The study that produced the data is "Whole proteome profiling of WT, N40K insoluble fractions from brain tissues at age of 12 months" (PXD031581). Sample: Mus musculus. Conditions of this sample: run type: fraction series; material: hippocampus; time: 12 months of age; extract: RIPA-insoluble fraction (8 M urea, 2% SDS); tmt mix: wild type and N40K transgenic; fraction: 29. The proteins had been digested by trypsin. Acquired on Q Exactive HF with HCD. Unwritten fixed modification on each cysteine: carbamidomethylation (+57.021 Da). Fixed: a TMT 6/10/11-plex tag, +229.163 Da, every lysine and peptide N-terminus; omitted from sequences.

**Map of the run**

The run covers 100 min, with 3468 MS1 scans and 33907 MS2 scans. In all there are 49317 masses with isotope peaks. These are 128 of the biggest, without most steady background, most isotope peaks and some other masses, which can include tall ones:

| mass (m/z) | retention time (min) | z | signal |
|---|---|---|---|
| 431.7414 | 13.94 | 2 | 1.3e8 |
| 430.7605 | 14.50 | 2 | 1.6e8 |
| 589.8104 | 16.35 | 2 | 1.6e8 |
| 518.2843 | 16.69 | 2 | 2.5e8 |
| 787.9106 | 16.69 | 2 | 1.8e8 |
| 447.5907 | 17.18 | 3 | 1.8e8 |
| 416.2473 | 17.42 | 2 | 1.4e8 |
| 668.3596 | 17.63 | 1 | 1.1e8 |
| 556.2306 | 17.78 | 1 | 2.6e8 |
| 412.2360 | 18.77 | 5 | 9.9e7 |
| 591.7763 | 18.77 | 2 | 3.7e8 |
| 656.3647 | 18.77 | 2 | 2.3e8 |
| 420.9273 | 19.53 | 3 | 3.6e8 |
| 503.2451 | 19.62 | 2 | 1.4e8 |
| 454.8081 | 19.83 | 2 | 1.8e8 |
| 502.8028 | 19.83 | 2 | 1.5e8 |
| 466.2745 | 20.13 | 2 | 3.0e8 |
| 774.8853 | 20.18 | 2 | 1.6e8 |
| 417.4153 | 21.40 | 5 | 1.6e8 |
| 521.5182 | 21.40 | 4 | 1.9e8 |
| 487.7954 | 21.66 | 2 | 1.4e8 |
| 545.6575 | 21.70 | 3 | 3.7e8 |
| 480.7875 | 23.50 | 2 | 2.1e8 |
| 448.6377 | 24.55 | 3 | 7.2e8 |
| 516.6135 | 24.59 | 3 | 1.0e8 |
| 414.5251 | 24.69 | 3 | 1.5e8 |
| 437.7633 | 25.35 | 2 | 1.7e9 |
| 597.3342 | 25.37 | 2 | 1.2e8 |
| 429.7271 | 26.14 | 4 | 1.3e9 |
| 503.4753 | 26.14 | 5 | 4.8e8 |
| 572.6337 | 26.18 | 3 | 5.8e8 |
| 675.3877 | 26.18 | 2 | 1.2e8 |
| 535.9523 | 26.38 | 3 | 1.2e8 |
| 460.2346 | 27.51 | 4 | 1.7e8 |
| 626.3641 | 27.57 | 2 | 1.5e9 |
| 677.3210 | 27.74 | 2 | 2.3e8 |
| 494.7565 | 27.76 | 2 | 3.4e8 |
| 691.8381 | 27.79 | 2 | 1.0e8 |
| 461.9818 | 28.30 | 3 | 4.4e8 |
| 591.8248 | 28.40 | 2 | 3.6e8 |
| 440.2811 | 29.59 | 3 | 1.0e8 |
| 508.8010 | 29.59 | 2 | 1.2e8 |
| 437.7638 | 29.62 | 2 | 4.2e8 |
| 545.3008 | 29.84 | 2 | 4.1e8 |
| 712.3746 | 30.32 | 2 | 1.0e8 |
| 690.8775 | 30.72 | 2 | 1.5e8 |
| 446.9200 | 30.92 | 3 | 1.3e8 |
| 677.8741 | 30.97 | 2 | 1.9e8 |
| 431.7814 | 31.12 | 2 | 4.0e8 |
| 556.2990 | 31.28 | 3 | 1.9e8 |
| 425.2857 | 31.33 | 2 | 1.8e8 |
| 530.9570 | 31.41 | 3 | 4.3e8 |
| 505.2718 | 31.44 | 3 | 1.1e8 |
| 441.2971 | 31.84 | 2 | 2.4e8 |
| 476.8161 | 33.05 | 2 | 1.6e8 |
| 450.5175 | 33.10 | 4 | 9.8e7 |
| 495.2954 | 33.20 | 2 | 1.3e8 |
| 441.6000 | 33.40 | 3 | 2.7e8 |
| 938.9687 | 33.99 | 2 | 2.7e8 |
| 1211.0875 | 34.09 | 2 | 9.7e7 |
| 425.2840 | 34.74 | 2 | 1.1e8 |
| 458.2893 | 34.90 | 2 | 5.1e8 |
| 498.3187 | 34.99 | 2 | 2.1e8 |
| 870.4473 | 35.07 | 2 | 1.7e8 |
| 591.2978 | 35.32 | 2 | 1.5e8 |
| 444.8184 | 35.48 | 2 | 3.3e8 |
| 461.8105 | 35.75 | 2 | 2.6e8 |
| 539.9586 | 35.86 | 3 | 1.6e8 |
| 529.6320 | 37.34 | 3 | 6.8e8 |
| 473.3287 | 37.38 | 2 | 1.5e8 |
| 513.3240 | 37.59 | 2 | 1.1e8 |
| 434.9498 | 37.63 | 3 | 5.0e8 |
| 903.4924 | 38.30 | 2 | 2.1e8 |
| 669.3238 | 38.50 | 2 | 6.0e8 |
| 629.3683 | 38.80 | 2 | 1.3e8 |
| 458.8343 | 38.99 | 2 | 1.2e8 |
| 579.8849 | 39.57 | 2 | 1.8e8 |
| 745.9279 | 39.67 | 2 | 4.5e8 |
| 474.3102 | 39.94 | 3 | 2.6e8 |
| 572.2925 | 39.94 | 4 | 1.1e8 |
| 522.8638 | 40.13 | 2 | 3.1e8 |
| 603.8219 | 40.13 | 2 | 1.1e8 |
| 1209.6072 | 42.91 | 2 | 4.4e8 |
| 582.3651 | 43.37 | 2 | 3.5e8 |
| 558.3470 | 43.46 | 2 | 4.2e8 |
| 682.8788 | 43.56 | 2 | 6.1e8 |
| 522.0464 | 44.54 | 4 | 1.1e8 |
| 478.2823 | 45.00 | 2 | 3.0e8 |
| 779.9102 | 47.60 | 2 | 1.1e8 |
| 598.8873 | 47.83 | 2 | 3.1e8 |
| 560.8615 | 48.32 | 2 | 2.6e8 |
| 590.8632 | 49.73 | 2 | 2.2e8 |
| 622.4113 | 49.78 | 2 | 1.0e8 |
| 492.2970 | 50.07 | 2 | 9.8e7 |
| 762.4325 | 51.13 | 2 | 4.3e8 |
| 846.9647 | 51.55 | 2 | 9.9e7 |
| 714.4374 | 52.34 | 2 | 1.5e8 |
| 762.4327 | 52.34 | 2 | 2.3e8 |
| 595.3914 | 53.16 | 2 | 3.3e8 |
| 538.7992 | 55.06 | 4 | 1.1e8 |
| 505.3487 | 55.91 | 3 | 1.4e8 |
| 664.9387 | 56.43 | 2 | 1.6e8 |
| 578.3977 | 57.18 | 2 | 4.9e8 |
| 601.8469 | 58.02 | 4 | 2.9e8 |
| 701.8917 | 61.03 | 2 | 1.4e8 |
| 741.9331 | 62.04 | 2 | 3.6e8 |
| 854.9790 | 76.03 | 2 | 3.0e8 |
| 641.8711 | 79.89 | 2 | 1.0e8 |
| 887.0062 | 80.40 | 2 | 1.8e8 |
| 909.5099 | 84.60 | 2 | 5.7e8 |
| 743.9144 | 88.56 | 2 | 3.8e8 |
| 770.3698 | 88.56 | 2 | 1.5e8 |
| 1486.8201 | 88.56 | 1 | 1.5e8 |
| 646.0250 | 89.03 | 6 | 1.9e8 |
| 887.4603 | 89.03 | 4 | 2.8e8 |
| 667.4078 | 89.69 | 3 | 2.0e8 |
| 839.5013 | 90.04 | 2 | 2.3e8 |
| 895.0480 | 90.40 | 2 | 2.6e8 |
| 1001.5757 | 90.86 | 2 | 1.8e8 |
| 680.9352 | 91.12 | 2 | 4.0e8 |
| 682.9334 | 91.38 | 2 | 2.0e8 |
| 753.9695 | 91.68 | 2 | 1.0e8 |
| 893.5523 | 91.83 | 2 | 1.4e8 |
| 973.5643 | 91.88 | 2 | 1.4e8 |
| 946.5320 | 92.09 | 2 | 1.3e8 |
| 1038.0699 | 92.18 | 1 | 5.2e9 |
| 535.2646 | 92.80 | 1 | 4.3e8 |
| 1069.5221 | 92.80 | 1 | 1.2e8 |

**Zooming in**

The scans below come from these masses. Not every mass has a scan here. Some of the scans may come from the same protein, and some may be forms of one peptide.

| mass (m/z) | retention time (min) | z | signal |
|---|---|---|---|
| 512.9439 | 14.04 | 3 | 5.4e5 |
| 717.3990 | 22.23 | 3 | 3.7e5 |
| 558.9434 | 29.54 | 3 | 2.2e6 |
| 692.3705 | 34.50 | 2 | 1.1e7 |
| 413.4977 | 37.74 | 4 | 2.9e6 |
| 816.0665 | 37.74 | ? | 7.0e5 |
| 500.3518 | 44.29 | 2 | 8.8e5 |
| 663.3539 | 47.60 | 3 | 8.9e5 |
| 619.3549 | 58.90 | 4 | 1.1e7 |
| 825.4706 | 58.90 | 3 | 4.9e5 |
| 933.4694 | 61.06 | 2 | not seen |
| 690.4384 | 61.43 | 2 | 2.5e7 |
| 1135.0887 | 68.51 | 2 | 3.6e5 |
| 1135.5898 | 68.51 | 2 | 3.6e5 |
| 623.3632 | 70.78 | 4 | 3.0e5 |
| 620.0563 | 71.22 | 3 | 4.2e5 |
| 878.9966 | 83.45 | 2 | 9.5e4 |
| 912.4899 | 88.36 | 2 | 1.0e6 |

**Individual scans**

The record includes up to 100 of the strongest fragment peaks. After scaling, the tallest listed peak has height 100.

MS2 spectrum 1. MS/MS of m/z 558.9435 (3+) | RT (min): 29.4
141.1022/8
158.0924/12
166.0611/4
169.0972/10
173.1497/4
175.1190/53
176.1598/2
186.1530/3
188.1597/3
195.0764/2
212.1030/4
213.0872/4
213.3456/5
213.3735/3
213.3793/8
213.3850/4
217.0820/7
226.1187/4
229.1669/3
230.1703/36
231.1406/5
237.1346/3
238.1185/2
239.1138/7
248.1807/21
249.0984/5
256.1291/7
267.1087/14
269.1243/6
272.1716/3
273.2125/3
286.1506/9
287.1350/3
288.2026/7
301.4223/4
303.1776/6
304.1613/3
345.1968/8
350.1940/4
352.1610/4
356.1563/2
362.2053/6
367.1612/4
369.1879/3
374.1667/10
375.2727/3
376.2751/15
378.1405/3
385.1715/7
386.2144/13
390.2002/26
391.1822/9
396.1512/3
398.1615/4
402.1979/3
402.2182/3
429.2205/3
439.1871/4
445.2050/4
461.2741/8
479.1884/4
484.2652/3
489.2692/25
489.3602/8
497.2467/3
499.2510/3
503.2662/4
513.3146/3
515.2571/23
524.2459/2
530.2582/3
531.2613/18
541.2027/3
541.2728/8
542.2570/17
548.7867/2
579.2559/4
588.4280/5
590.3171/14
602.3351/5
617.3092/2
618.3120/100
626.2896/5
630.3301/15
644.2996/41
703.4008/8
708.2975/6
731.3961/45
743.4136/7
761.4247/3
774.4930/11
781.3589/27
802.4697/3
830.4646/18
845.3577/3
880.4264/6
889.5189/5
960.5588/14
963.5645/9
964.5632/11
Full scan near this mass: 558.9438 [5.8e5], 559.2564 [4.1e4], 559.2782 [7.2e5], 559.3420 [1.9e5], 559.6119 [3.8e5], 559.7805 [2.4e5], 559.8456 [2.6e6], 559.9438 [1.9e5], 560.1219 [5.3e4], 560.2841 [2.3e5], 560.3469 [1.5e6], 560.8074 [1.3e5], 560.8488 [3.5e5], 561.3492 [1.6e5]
ID: CVELVHEEM[Oxidation]QR
Confidence: near certain
Not ruled out: none
Protein: Dynamin-1-like protein (Dnm1l, Q8K1M6)
Fragment assignments: 175.12 (y1) | 303.18 (y2) | 579.26 (y4) | 708.30 (y5) | 845.36 (y6) | 390.20 (b1) | 489.27 (b2) | 618.31 (b3) | 731.40 (b4) | 830.46 (b5) | 484.27 (b6^2) | 548.79 (b7^2) | 158.09 (y1-17) | 286.15 (y2-17) | 386.21 (y3-64) | 515.26 (y4-64) | 644.30 (y5-64) | 781.36 (y6-64) | 880.43 (y7-64) | 362.21 (a1) | 461.27 (a2) | 590.32 (a3) | 703.40 (a4) | 802.47 (a5) | 378.14 (internal HEE-18) | 396.15 (internal HEE) | 230.17 (whole tag)

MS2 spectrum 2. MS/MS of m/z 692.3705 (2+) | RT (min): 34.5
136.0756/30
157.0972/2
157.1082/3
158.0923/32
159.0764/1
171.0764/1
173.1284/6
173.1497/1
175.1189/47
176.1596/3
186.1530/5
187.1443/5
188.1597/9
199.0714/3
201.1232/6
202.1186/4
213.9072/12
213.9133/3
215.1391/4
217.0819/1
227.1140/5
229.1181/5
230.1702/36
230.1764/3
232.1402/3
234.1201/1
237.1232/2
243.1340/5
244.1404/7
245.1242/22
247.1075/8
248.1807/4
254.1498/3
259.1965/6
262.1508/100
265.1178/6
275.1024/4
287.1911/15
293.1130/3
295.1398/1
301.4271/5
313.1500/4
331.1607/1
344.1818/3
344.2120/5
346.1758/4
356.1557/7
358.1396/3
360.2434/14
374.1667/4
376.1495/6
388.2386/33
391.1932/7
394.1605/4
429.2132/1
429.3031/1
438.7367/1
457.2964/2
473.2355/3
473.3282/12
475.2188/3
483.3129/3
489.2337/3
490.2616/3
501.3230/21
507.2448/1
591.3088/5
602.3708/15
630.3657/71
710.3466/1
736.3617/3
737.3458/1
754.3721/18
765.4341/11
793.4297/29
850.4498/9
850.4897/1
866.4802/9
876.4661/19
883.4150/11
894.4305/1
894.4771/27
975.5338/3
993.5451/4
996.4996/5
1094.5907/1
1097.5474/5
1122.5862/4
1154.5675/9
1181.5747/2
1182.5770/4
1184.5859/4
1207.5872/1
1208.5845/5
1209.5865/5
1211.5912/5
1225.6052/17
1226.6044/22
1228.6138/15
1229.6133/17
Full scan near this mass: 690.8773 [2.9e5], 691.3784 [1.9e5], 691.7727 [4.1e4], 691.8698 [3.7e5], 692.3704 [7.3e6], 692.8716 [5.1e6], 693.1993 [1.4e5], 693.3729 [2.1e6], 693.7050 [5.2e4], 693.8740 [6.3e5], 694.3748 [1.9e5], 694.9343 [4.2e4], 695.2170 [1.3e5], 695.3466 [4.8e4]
ID: GTIEYTVESR
Confidence: near certain
Not ruled out: none
Protein: Oxidation resistance protein 1 (Oxr1, Q4KMM3)
Fragment assignments: 175.12 (y1) | 262.15 (y2) | 391.19 (y3) | 490.26 (y4) | 591.31 (y5) | 754.37 (y6) | 883.42 (y7) | 996.50 (y8) | 1097.55 (y9) | 287.19 (b1) | 388.24 (b2) | 501.32 (b3) | 630.37 (b4) | 793.43 (b5) | 894.48 (b6) | 993.55 (b7) | 1122.59 (b8) | 157.11 (y1-18) | 158.09 (y1-17) | 244.14 (y2-18) | 245.12 (y2-17) | 374.17 (y3-17) | 473.24 (y4-17) | 736.36 (y6-18) | 737.35 (y6-17) | 483.31 (b3-18) | 876.47 (b6-18) | 975.53 (b7-18) | 259.20 (a1) | 360.24 (a2) | 473.33 (a3) | 602.37 (a4) | 765.43 (a5) | 866.48 (a6) | 1094.59 (a8) | 173.13 (internal TV-28) | 187.14 (internal TI-28) | 199.07 (internal ES-18) | 201.12 (internal TV) | 215.14 (internal TI) | 217.08 (internal ES) | 229.12 (internal VE) | 237.12 (internal YT-28) | 243.13 (internal IE) | 247.11 (internal YT-18) | 265.12 (internal YT) | 275.10 (internal EY-18) | 293.11 (internal EY) | 344.18 (internal TIE) | 376.15 (internal EYT-18) | 394.16 (internal EYT) | 507.24 (internal TIEY) | 136.08 (imm. Y) | 230.17 (whole tag)

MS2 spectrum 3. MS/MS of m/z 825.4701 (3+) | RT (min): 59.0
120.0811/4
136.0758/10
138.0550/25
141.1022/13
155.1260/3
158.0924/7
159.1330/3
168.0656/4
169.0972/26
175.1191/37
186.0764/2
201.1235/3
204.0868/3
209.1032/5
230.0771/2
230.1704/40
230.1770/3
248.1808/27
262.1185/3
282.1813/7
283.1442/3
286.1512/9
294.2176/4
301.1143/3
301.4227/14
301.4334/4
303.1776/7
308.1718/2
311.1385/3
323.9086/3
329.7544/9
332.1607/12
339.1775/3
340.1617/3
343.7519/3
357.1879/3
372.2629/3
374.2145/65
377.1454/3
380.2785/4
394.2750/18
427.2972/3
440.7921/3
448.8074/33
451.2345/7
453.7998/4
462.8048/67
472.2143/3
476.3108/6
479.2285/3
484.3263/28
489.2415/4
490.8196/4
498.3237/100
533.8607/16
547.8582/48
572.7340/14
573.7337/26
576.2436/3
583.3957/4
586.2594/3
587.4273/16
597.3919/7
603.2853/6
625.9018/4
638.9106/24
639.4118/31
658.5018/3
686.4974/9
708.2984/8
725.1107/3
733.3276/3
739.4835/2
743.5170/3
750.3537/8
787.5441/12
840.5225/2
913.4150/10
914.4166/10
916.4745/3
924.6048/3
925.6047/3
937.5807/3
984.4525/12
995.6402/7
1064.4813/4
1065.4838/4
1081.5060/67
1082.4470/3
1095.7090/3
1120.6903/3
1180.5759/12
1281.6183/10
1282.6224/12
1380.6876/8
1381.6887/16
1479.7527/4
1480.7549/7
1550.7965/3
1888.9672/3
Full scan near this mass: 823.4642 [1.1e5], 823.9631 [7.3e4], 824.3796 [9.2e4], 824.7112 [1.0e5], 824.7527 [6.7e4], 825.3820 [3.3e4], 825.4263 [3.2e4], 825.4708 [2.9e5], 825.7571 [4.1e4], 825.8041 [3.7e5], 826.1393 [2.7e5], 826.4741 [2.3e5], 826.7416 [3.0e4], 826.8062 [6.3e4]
ID: KVTHAVVTVPAYFNDAQR
Confidence: near certain
Not ruled out: none
Protein: Endoplasmic reticulum chaperone BiP (Hspa5, P20029)
Fragment assignments: 175.12 (y1) | 303.18 (y2) | 374.21 (y3) | 489.24 (y4) | 603.29 (y5) | 750.35 (y6) | 913.42 (y7) | 984.45 (y8) | 1081.51 (y9) | 1180.58 (y10) | 1281.62 (y11) | 1380.69 (y12) | 1479.75 (y13) | 1550.80 (y14) | 587.43 (b1) | 294.22 (b1^2) | 686.50 (b2) | 343.75 (b2^2) | 787.54 (b3) | 394.28 (b3^2) | 924.60 (b4) | 462.80 (b4^2) | 995.64 (b5) | 498.32 (b5^2) | 547.86 (b6^2) | 597.39 (b7^2) | 158.09 (y1-17) | 286.15 (y2-17) | 357.19 (y3-17) | 472.21 (y4-17) | 586.26 (y5-17) | 733.33 (y6-17) | 1064.48 (y9-17) | 453.80 (b4-18^2) | 638.91 (b8-18^2) | 658.50 (a2) | 141.10 (internal PA-28) | 169.10 (internal PA) | 201.12 (internal VT) | 209.10 (internal HA) | 230.08 (internal ND) | 262.12 (internal FN) | 283.14 (internal YF-28) | 301.11 (internal NDA) | 308.17 (internal HAV) | 311.14 (internal YF) | 332.16 (internal PAY) | 377.15 (internal FND) | 479.23 (internal PAYF) | 708.30 (internal PAYFND) | 120.08 (imm. F) | 136.08 (imm. Y) | 230.17 (whole tag) | 639.41 (b8-18^2 M+1) | 914.42 (y7 M+1) | 925.60 (b4 M+1) | 1065.48 (y9-17 M+1) | 1282.62 (y11 M+1) | 1480.75 (y13 M+1)

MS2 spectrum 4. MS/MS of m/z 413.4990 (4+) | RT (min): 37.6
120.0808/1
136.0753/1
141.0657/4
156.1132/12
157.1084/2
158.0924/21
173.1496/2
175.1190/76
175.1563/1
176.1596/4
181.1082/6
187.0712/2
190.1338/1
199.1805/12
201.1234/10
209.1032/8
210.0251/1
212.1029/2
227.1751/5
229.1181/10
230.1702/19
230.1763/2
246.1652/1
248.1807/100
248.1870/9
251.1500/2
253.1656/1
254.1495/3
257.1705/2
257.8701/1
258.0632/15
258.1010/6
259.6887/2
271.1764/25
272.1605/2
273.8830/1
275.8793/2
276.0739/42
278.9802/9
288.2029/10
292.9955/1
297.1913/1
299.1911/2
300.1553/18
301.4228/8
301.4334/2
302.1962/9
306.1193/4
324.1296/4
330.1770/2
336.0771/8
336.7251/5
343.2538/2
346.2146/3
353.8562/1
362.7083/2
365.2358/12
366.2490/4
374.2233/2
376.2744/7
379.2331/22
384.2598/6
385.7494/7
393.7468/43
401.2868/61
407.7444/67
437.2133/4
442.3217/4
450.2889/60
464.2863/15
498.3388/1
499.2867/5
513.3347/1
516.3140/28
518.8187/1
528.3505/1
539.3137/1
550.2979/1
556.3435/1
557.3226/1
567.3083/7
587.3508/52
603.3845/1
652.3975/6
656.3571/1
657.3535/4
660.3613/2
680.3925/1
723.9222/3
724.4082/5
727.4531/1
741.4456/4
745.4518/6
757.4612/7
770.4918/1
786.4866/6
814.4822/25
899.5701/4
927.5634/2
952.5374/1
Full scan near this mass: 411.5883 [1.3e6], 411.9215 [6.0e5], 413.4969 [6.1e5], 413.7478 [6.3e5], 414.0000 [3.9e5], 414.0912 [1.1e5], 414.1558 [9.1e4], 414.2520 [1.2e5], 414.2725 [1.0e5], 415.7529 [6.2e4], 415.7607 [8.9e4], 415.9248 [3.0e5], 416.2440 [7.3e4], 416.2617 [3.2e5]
ID: none found

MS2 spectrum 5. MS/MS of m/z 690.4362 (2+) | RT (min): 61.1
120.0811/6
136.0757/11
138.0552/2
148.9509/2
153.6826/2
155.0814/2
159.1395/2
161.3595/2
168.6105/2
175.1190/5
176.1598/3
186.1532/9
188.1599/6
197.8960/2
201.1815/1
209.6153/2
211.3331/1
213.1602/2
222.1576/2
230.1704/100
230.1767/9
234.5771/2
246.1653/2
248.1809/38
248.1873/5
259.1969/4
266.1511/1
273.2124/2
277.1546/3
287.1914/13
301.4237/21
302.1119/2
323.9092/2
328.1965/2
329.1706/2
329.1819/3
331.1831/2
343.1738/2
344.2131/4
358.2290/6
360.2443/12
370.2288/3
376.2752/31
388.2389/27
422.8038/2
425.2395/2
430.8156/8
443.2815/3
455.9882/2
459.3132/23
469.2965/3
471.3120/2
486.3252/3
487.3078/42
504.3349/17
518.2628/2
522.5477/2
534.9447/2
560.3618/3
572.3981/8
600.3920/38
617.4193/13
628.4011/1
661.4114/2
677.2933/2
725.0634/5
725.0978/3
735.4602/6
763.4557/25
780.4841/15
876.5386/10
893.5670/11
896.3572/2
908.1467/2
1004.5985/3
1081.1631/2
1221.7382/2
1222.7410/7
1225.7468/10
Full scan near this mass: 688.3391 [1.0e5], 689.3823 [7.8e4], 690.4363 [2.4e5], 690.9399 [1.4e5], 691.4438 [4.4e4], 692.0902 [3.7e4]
ID: GTVLYLQK
Confidence: near certain
Not ruled out: none
Protein: PH and SEC7 domain-containing protein 3 (Psd3, Q2PFD7)
Fragment assignments: 376.28 (y1) | 504.33 (y2) | 617.42 (y3) | 780.48 (y4) | 893.57 (y5) | 287.19 (b1) | 388.24 (b2) | 487.31 (b3) | 600.39 (b4) | 763.46 (b5) | 876.54 (b6) | 1004.60 (b7) | 486.33 (y2-18) | 370.23 (b2-18) | 469.30 (b3-18) | 259.20 (a1) | 360.24 (a2) | 459.31 (a3) | 572.40 (a4) | 735.46 (a5) | 213.16 (internal VL) | 277.15 (internal LY) | 136.08 (imm. Y) | 230.17 (whole tag)

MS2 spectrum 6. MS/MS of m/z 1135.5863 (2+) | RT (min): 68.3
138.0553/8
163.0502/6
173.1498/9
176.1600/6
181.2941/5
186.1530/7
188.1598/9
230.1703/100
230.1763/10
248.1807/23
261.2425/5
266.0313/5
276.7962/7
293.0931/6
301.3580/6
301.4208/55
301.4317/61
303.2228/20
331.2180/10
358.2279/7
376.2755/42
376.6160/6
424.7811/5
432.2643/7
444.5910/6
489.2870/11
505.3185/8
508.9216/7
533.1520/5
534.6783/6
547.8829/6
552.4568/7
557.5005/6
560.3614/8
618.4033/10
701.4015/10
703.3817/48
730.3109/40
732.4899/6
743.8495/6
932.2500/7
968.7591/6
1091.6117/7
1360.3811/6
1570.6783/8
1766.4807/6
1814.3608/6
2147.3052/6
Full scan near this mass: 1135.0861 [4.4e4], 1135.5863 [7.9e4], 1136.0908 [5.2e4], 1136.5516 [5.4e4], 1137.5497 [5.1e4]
ID: TTGVDAGSEMGSTDILEK isolated at M+1
Confidence: very likely
Not ruled out: none
Protein: PH and SEC7 domain-containing protein 3 (Psd3, Q2PFD7)
Fragment assignments: 376.28 (y1) | 505.32 (y2) | 618.40 (y3) | 1091.61 (y8) | 331.22 (b1) | 432.26 (b2) | 489.29 (b3) | 703.38 (b5) | 303.22 (a1) | 230.17 (whole tag)

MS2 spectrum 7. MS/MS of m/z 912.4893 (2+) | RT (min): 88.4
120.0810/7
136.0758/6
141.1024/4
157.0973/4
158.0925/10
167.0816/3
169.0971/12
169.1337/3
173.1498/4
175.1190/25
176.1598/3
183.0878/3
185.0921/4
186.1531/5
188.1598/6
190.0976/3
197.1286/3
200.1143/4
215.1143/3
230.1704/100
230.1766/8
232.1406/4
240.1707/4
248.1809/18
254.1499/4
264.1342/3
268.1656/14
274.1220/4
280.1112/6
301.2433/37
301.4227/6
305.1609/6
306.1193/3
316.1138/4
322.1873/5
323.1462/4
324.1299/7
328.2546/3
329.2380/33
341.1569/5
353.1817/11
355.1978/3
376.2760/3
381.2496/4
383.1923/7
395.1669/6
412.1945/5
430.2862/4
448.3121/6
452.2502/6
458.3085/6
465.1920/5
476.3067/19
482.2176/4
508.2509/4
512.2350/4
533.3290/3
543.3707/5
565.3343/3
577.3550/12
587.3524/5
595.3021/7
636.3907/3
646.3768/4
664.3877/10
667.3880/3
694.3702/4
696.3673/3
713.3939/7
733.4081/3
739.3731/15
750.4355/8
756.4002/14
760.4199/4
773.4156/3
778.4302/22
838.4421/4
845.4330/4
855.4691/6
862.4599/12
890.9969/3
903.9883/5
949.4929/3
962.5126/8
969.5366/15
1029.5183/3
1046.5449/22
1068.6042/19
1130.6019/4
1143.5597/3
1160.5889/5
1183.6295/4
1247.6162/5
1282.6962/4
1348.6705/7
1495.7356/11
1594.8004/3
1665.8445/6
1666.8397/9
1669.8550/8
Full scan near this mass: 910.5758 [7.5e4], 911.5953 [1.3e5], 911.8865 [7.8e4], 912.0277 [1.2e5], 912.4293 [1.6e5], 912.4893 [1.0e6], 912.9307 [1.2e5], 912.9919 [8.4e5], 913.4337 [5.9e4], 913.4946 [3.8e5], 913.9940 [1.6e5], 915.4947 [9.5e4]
ID: VFTSNPSPAVLCFR
Confidence: near certain
Not ruled out: none
Protein: F-BAR domain only protein 2 (Fcho2, Q3UQN2)
Fragment assignments: 175.12 (y1) | 322.19 (y2) | 482.22 (y3) | 595.30 (y4) | 694.37 (y5) | 862.46 (y7) | 949.49 (y8) | 1046.54 (y9) | 1160.59 (y10) | 1247.62 (y11) | 1348.67 (y12) | 1495.74 (y13) | 329.24 (b1) | 476.31 (b2) | 577.36 (b3) | 664.39 (b4) | 778.43 (b5) | 962.51 (b7) | 1130.60 (b9) | 158.09 (y1-17) | 305.16 (y2-17) | 465.19 (y3-17) | 845.43 (y7-17) | 1029.52 (y9-17) | 1143.56 (y10-17) | 739.37 (y13-18^2) | 646.38 (b4-18) | 760.42 (b5-18) | 301.24 (a1) | 448.31 (a2) | 636.39 (a4) | 750.44 (a5) | 141.10 (internal PA-28) | 157.10 (internal PS-28) | 167.08 (internal PS-18) | 169.10 (internal PA) | 185.09 (internal PS) | 268.17 (internal PAV) | 274.12 (internal LC) | 353.18 (internal PSPA) | 355.20 (internal SPAV) | 381.25 (internal PAVL) | 452.25 (internal PSPAV) | 565.33 (internal PSPAVL) | 120.08 (imm. F) | 230.17 (whole tag)

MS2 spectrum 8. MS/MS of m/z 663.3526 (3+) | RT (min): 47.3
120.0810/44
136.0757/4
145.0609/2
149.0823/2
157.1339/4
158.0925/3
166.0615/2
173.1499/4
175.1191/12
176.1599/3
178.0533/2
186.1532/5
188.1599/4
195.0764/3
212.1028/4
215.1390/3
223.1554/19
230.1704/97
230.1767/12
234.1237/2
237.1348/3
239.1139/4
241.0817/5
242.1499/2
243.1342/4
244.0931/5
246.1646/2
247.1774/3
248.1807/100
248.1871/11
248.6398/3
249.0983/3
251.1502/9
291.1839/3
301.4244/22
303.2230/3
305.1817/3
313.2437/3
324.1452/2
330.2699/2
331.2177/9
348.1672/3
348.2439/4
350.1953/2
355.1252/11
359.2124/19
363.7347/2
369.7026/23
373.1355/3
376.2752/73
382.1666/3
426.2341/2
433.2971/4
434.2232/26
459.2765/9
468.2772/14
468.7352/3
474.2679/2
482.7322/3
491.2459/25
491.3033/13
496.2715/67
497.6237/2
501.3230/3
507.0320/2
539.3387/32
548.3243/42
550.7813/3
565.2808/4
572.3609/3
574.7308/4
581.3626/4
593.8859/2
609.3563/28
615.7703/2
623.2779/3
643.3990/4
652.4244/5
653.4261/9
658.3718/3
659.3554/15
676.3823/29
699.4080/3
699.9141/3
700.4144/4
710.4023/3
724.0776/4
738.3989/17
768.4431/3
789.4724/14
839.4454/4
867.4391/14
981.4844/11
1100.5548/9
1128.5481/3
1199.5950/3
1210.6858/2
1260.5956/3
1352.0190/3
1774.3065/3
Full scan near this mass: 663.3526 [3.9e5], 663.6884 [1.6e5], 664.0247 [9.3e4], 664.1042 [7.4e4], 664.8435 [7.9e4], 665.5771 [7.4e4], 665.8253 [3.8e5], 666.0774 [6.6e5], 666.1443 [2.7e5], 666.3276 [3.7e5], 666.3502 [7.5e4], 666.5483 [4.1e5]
ID: EHLEENFAIQGDK
Confidence: near certain
Not ruled out: none
Protein: PH and SEC7 domain-containing protein 3 (Psd3, Q2PFD7)
Fragment assignments: 376.28 (y1) | 491.30 (y2) | 548.32 (y3) | 676.38 (y4) | 789.47 (y5) | 359.21 (b1) | 496.27 (b2) | 248.64 (b2^2) | 609.36 (b3) | 305.18 (b3^2) | 738.40 (b4) | 369.70 (b4^2) | 867.44 (b5) | 434.22 (b5^2) | 981.48 (b6) | 491.25 (b6^2) | 1128.55 (b7) | 1199.60 (b8) | 658.37 (y4-18) | 659.36 (y4-17) | 482.73 (b6-17^2) | 331.22 (a1) | 468.28 (a2) | 581.36 (a3) | 710.40 (a4) | 839.45 (a5) | 1100.55 (a7) | 215.14 (internal LE-28) | 223.16 (internal HL-28) | 242.15 (internal IQ) | 243.13 (internal LE) | 244.09 (internal EN) | 251.15 (internal HL) | 355.13 (internal EEN-18) | 373.14 (internal EEN) | 120.08 (imm. F) | 230.17 (whole tag)

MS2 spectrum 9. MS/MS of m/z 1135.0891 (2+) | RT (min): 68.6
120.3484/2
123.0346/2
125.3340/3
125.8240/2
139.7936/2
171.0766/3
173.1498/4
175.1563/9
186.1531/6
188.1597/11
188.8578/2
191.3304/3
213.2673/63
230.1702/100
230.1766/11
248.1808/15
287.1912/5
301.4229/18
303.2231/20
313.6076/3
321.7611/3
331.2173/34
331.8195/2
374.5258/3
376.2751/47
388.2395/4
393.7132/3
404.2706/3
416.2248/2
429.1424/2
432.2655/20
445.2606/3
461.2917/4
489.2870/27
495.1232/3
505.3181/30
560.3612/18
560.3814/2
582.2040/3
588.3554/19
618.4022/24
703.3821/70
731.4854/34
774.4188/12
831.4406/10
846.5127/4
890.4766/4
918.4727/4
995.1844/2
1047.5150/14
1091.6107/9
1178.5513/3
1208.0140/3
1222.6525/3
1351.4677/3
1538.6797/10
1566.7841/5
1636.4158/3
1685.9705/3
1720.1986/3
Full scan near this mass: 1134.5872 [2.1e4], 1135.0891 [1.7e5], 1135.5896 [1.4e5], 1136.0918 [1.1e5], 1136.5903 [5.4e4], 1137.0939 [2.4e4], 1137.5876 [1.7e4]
ID: TTGVDAGSEMGSTDILEK
Confidence: near certain
Not ruled out: none
Protein: PH and SEC7 domain-containing protein 3 (Psd3, Q2PFD7)
Fragment assignments: 376.28 (y1) | 505.32 (y2) | 618.40 (y3) | 731.49 (y4) | 846.51 (y5) | 1091.61 (y8) | 1222.65 (y9) | 1566.78 (y13) | 331.22 (b1) | 432.27 (b2) | 489.29 (b3) | 588.36 (b4) | 703.38 (b5) | 774.42 (b6) | 831.44 (b7) | 918.47 (b8) | 1047.52 (b9) | 1178.55 (b10) | 1538.68 (b14) | 303.22 (a1) | 404.27 (a2) | 461.29 (a3) | 560.36 (a4) | 890.48 (a8) | 230.17 (whole tag)

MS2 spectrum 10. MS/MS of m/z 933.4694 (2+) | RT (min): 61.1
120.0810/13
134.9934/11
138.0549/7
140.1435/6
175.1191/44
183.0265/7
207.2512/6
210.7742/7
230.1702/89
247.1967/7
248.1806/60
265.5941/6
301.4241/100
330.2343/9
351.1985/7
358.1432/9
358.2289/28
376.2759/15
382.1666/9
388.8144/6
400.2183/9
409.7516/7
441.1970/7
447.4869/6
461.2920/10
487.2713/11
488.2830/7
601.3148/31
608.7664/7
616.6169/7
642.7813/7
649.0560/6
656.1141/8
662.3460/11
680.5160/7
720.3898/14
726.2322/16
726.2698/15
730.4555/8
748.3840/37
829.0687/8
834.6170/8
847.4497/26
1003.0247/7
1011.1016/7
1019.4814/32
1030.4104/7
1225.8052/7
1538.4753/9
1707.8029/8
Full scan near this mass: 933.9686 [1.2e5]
ID: QENFVPMESSALER
Confidence: near certain
Not ruled out: none
Protein: Isoform 4 of Calmodulin-binding transcription activator 1 (Camta1, A2A891-4) (or a close relative)
Fragment assignments: 175.12 (y1) | 488.28 (y4) | 662.35 (y6) | 1019.48 (y9) | 358.23 (b1) | 487.27 (b2) | 601.31 (b3) | 748.38 (b4) | 847.45 (b5) | 400.22 (y3-17) | 330.23 (a1) | 720.39 (a4) | 358.14 (internal PME) | 120.08 (imm. F) | 230.17 (whole tag)

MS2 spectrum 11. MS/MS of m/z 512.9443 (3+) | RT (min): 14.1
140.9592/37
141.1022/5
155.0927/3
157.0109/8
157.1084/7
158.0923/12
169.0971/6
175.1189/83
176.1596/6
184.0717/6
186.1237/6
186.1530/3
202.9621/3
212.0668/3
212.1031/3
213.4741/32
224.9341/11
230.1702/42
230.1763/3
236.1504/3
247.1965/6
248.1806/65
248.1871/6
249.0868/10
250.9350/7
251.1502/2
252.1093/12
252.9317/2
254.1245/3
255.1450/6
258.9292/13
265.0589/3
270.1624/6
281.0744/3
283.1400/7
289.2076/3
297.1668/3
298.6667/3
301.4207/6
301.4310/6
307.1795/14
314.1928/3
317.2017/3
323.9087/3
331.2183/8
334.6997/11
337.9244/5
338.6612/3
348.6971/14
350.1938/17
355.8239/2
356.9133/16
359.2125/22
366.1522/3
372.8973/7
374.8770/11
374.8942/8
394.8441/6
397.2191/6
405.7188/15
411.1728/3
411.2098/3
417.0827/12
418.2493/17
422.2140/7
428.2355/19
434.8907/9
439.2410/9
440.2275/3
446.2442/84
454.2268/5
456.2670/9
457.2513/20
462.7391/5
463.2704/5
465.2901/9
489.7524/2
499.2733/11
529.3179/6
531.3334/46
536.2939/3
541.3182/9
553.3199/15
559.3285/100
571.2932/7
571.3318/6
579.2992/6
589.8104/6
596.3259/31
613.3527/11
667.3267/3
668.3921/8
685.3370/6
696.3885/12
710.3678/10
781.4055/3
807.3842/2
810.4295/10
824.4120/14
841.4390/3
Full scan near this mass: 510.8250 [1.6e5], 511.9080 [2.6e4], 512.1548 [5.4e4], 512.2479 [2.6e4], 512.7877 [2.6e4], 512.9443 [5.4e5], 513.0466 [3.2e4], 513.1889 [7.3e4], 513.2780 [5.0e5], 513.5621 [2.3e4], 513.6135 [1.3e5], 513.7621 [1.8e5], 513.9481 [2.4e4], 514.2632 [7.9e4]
ID: ESLHNNPANRR
Confidence: near certain
Not ruled out: none
Protein: Voltage-dependent calcium channel gamma-3 subunit (Cacng3, Q9JJV5)
Fragment assignments: 175.12 (y1) | 331.22 (y2) | 613.35 (y5) | 307.18 (y5^2) | 841.44 (y7) | 489.75 (y8^2) | 589.81 (y10^2) | 359.21 (b1) | 446.24 (b2) | 559.33 (b3) | 696.39 (b4) | 348.70 (b4^2) | 810.43 (b5) | 405.72 (b5^2) | 462.74 (b6^2) | 157.11 (y1-18) | 158.09 (y1-17) | 314.19 (y2-17) | 499.27 (y4-17) | 596.33 (y5-17) | 298.67 (y5-17^2) | 710.37 (y6-17) | 824.41 (y7-17) | 428.24 (b2-18) | 541.32 (b3-18) | 454.23 (b6-17^2) | 418.25 (a2) | 531.33 (a3) | 668.39 (a4) | 141.10 (internal PA-28) | 169.10 (internal PA) | 212.10 (internal NP) | 251.15 (internal LH) | 252.11 (internal HN) | 283.14 (internal NPA) | 366.15 (internal HNN) | 439.24 (internal PANR) | 230.17 (whole tag)

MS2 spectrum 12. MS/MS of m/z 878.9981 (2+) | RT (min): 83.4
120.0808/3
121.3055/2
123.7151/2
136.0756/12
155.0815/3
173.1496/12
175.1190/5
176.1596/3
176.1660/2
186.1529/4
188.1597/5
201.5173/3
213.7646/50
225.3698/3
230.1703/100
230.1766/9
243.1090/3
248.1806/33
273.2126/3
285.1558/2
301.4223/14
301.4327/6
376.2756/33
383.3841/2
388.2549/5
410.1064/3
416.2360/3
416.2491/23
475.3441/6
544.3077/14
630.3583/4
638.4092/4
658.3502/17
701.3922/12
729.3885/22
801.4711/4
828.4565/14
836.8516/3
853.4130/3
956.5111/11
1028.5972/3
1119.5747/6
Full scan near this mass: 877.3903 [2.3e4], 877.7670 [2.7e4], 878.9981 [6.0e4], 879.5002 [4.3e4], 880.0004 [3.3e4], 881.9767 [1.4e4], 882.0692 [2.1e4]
ID: WQNAVQYYVK
Confidence: near certain
Not ruled out: none
Protein: WD repeat-containing protein 35 (Wdr35, Q8BND3)
Fragment assignments: 376.28 (y1) | 475.34 (y2) | 638.41 (y3) | 801.47 (y4) | 1028.60 (y6) | 416.25 (b1) | 544.31 (b2) | 658.35 (b3) | 729.39 (b4) | 828.46 (b5) | 956.51 (b6) | 1119.57 (b7) | 388.25 (a1) | 630.36 (a3) | 701.39 (a4) | 285.16 (internal NAV) | 136.08 (imm. Y) | 230.17 (whole tag)

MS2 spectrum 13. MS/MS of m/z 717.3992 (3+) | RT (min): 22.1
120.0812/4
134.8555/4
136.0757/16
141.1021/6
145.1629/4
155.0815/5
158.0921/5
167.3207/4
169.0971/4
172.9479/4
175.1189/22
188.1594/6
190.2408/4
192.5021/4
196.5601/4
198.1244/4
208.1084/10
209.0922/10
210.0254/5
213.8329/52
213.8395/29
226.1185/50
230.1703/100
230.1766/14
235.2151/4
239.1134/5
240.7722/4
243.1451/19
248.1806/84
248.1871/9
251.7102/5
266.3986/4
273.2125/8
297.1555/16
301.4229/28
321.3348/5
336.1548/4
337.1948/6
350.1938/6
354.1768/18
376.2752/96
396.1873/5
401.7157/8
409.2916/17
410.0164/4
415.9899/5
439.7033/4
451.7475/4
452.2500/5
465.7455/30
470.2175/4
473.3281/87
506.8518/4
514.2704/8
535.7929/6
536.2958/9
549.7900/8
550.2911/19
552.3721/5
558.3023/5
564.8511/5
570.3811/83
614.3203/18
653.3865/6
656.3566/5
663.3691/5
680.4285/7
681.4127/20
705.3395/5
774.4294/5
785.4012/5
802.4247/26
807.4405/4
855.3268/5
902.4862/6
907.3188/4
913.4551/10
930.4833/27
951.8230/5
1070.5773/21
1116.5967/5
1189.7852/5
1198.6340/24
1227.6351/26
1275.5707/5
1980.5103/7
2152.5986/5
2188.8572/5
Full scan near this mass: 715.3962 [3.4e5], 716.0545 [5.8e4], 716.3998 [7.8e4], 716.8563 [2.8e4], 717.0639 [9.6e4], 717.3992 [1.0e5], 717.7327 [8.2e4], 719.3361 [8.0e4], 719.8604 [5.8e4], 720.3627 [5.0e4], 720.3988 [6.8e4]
ID: ARSEEQPAQPQQPPK isolated at M+1
Confidence: likely
Not ruled out: ARSEEQPAQ[Deamidated]PQQPPK, long shot
A deamidated peptide is hard to tell from a heavier isotope of the unmodified one.
Protein: GRAM domain-containing protein 4 (Gramd4, Q8CB44)
Fragment assignments for the leading candidate: 376.28 (y1) | 473.33 (y2) | 570.38 (y3) | 337.19 (b4^2) | 802.42 (b5) | 401.72 (b5^2) | 930.48 (b6) | 465.75 (b6^2) | 514.27 (b7^2) | 549.79 (b8^2) | 552.37 (y3-18) | 680.43 (y4-18) | 681.41 (y4-17) | 656.36 (b4-17) | 785.40 (b5-17) | 913.46 (b6-17) | 273.21 (a1) | 774.43 (a5) | 902.49 (a6) | 297.16 (internal QPA) | 354.18 (internal QPQ) | 230.17 (whole tag) | 550.29 (b8^2 M+1)

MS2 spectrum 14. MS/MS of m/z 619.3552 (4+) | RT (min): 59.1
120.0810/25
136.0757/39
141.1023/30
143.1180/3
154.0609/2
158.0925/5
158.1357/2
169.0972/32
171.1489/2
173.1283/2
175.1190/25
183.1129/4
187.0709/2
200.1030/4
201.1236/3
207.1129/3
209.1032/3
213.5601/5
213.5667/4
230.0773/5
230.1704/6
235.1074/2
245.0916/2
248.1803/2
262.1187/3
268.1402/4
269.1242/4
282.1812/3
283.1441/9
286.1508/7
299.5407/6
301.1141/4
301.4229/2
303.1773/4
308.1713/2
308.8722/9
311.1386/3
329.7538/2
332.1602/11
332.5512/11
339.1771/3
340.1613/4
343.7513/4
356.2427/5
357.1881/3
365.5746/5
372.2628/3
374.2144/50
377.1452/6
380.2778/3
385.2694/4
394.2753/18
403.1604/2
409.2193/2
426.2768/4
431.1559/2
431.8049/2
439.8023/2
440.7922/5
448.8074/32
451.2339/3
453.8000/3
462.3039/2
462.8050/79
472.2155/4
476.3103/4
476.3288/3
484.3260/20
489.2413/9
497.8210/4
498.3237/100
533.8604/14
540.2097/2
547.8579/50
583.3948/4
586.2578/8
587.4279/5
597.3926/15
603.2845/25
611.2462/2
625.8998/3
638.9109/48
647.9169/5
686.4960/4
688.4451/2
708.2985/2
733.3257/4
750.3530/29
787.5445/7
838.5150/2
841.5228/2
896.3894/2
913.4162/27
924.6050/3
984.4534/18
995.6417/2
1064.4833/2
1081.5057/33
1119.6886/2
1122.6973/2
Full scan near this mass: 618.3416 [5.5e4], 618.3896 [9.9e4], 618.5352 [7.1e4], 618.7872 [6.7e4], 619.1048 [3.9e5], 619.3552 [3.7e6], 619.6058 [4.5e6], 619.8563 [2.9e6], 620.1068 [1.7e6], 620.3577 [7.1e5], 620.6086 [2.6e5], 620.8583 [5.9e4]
The same neutral mass as scan 3, at another charge and at about the same time. Shared peaks include that scan's y2, y3, y4, y5, y6, y7, y8 and y9.
ID: KVTHAVVTVPAYFNDAQR
Confidence: near certain
Not ruled out: none
Protein: Endoplasmic reticulum chaperone BiP (Hspa5, P20029)
Fragment assignments: 175.12 (y1) | 303.18 (y2) | 374.21 (y3) | 489.24 (y4) | 603.28 (y5) | 750.35 (y6) | 913.42 (y7) | 984.45 (y8) | 1081.51 (y9) | 587.43 (b1) | 686.50 (b2) | 343.75 (b2^2) | 787.54 (b3) | 394.28 (b3^2) | 924.61 (b4) | 462.81 (b4^2) | 308.87 (b4^3) | 995.64 (b5) | 498.32 (b5^2) | 332.55 (b5^3) | 547.86 (b6^2) | 365.57 (b6^3) | 597.39 (b7^2) | 647.92 (b8^2) | 158.09 (y1-17) | 286.15 (y2-17) | 357.19 (y3-17) | 472.22 (y4-17) | 586.26 (y5-17) | 733.33 (y6-17) | 896.39 (y7-17) | 1064.48 (y9-17) | 385.27 (b3-18^2) | 453.80 (b4-18^2) | 638.91 (b8-18^2) | 688.45 (b9-18^2) | 141.10 (internal PA-28) | 169.10 (internal PA) | 173.13 (internal VT-28) | 183.11 (internal VT-18) | 187.07 (internal DA) | 200.10 (internal AQ) | 201.12 (internal VT) | 207.11 (internal AY-28) | 209.10 (internal HA) | 230.08 (internal ND) | 235.11 (internal AY) | 262.12 (internal FN) | 283.14 (internal YF-28) | 301.11 (internal NDA) | 308.17 (internal HAV) | 311.14 (internal YF) | 332.16 (internal PAY) | 377.15 (internal FND) | 409.22 (internal VTHA) | 540.21 (internal YFND) | 708.30 (internal PAYFND) | 120.08 (imm. F) | 136.08 (imm. Y) | 230.17 (whole tag)

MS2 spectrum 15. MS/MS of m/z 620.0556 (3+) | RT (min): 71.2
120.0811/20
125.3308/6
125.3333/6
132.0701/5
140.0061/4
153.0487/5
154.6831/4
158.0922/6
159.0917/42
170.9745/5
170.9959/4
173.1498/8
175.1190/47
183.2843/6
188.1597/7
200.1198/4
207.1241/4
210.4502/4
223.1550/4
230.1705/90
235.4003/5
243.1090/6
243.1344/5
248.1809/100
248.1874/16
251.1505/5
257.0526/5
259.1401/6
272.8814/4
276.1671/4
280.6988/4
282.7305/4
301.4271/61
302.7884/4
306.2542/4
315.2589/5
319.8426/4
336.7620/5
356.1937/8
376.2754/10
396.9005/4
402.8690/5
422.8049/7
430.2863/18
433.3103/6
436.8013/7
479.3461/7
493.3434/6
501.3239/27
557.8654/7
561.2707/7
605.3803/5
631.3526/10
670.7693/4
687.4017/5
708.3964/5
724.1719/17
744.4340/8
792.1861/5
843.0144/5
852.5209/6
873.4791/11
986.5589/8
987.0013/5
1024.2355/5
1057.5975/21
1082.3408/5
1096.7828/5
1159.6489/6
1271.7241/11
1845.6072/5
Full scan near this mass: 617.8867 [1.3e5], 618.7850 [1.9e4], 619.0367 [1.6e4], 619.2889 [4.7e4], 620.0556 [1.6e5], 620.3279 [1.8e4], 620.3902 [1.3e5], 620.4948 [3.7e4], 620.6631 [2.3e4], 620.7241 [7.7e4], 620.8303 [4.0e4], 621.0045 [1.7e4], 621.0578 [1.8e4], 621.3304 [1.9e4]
ID: KLTALEINQITR
Confidence: near certain
Not ruled out: none
Protein: WD repeat-containing protein 35 (Wdr35, Q8BND3)
Fragment assignments: 175.12 (y1) | 276.17 (y2) | 631.35 (y5) | 744.43 (y6) | 873.48 (y7) | 986.56 (y8) | 1057.60 (y9) | 1271.72 (y11) | 436.80 (b4^2) | 493.34 (b5^2) | 557.87 (b6^2) | 158.09 (y1-17) | 259.14 (y2-17) | 230.17 (whole tag)

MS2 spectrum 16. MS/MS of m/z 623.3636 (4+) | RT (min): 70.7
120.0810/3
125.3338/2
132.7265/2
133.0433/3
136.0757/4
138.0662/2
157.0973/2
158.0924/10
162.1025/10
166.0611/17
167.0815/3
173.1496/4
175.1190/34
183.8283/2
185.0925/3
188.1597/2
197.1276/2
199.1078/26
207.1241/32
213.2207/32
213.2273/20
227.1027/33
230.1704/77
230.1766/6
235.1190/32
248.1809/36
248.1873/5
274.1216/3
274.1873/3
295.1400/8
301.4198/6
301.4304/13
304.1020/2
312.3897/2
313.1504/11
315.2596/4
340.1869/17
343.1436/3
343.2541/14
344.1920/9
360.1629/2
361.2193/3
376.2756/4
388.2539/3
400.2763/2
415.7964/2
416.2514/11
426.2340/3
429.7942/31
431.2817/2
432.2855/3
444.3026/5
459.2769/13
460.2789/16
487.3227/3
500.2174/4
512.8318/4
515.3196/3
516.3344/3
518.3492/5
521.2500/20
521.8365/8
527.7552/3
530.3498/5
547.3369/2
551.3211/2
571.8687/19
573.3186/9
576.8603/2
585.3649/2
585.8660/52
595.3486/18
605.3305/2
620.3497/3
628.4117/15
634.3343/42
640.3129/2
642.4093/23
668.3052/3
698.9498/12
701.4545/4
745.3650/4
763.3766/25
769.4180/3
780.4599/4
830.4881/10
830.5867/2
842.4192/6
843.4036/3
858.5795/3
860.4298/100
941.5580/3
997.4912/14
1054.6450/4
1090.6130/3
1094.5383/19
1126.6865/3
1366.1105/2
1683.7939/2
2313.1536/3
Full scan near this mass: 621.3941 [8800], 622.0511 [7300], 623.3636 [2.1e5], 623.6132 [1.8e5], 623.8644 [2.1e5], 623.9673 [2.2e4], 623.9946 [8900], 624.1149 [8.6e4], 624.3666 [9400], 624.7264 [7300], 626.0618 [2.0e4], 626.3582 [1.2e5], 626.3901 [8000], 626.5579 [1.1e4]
ID: LTGKPSQILPHPELCSVR
Confidence: near certain
Not ruled out: none
Protein: Protein-lysine N-trimethyltransferase SMYD5 (Smyd5, Q3TYX3)
Fragment assignments: 175.12 (y1) | 274.19 (y2) | 361.22 (y3) | 521.25 (y4) | 634.33 (y5) | 763.38 (y6) | 860.43 (y7) | 997.49 (y8) | 1094.54 (y9) | 343.25 (b1) | 444.30 (b2) | 858.58 (b4) | 429.79 (b4^2) | 521.84 (b6^2) | 585.87 (b7^2) | 642.41 (b8^2) | 698.95 (b9^2) | 158.09 (y1-17) | 344.19 (y3-17) | 745.37 (y6-18) | 842.42 (y7-18) | 843.40 (y7-17) | 512.83 (b6-18^2) | 576.86 (b7-18^2) | 315.26 (a1) | 830.59 (a4) | 157.10 (internal PS-28) | 167.08 (internal PS-18) | 185.09 (internal PS) | 199.11 (internal PE-28) | 207.12 (internal PH-28) | 227.10 (internal PE) | 235.12 (internal PH) | 274.12 (internal LC) | 295.14 (internal PSQ-18) | 313.15 (internal PSQ) | 340.19 (internal PEL) | 426.23 (internal PSQI) | 500.22 (internal PELC) | 516.33 (internal TGK) | 133.04 (imm. C(cam)) | 230.17 (whole tag)

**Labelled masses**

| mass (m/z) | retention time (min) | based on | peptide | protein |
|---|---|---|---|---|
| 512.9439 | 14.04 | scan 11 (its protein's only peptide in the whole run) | ESLHNNPANRR | Cacng3 (rests on one peptide) |
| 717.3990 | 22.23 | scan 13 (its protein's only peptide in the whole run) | ARSEEQPAQPQQPPK isolated at M+1 (uncertain) | Gramd4 (rests on one peptide) |
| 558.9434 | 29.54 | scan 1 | CVELVHEEM[Oxidation]QR | Dnm1l |
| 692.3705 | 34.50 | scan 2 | GTIEYTVESR | Oxr1 |
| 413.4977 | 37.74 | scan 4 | not assigned | - |
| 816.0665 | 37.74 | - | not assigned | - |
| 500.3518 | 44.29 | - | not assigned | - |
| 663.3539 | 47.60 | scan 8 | EHLEENFAIQGDK | Psd3 |
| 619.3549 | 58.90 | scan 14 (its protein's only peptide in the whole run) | KVTHAVVTVPAYFNDAQR | Hspa5 (rests on one peptide) |
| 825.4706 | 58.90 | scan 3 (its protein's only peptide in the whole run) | KVTHAVVTVPAYFNDAQR | Hspa5 (rests on one peptide) |
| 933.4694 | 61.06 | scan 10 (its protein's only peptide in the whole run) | QENFVPMESSALER | Camta1 (or a close relative) (rests on one peptide) |
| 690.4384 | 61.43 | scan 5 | GTVLYLQK | Psd3 |
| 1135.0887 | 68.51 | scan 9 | TTGVDAGSEMGSTDILEK | Psd3 |
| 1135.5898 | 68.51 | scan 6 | TTGVDAGSEMGSTDILEK isolated at M+1 | Psd3 |
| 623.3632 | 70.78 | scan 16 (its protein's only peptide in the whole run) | LTGKPSQILPHPELCSVR | Smyd5 (rests on one peptide) |
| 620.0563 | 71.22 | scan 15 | KLTALEINQITR | Wdr35 |
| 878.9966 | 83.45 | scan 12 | WQNAVQYYVK | Wdr35 |
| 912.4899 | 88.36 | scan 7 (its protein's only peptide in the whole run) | VFTSNPSPAVLCFR | Fcho2 (rests on one peptide) |

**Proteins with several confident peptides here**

- Scans 5, 6, 8 and 9: 3 peptides of PH and SEC7 domain-containing protein 3 (Psd3, Q2PFD7). These scans cover residues 385-397, 540-557 and 810-817 of its 1037 residues.
- Scans 12 and 15: 2 peptides of WD repeat-containing protein 35 (Wdr35, Q8BND3). These scans cover residues 459-470 and 816-825 of its 1181 residues.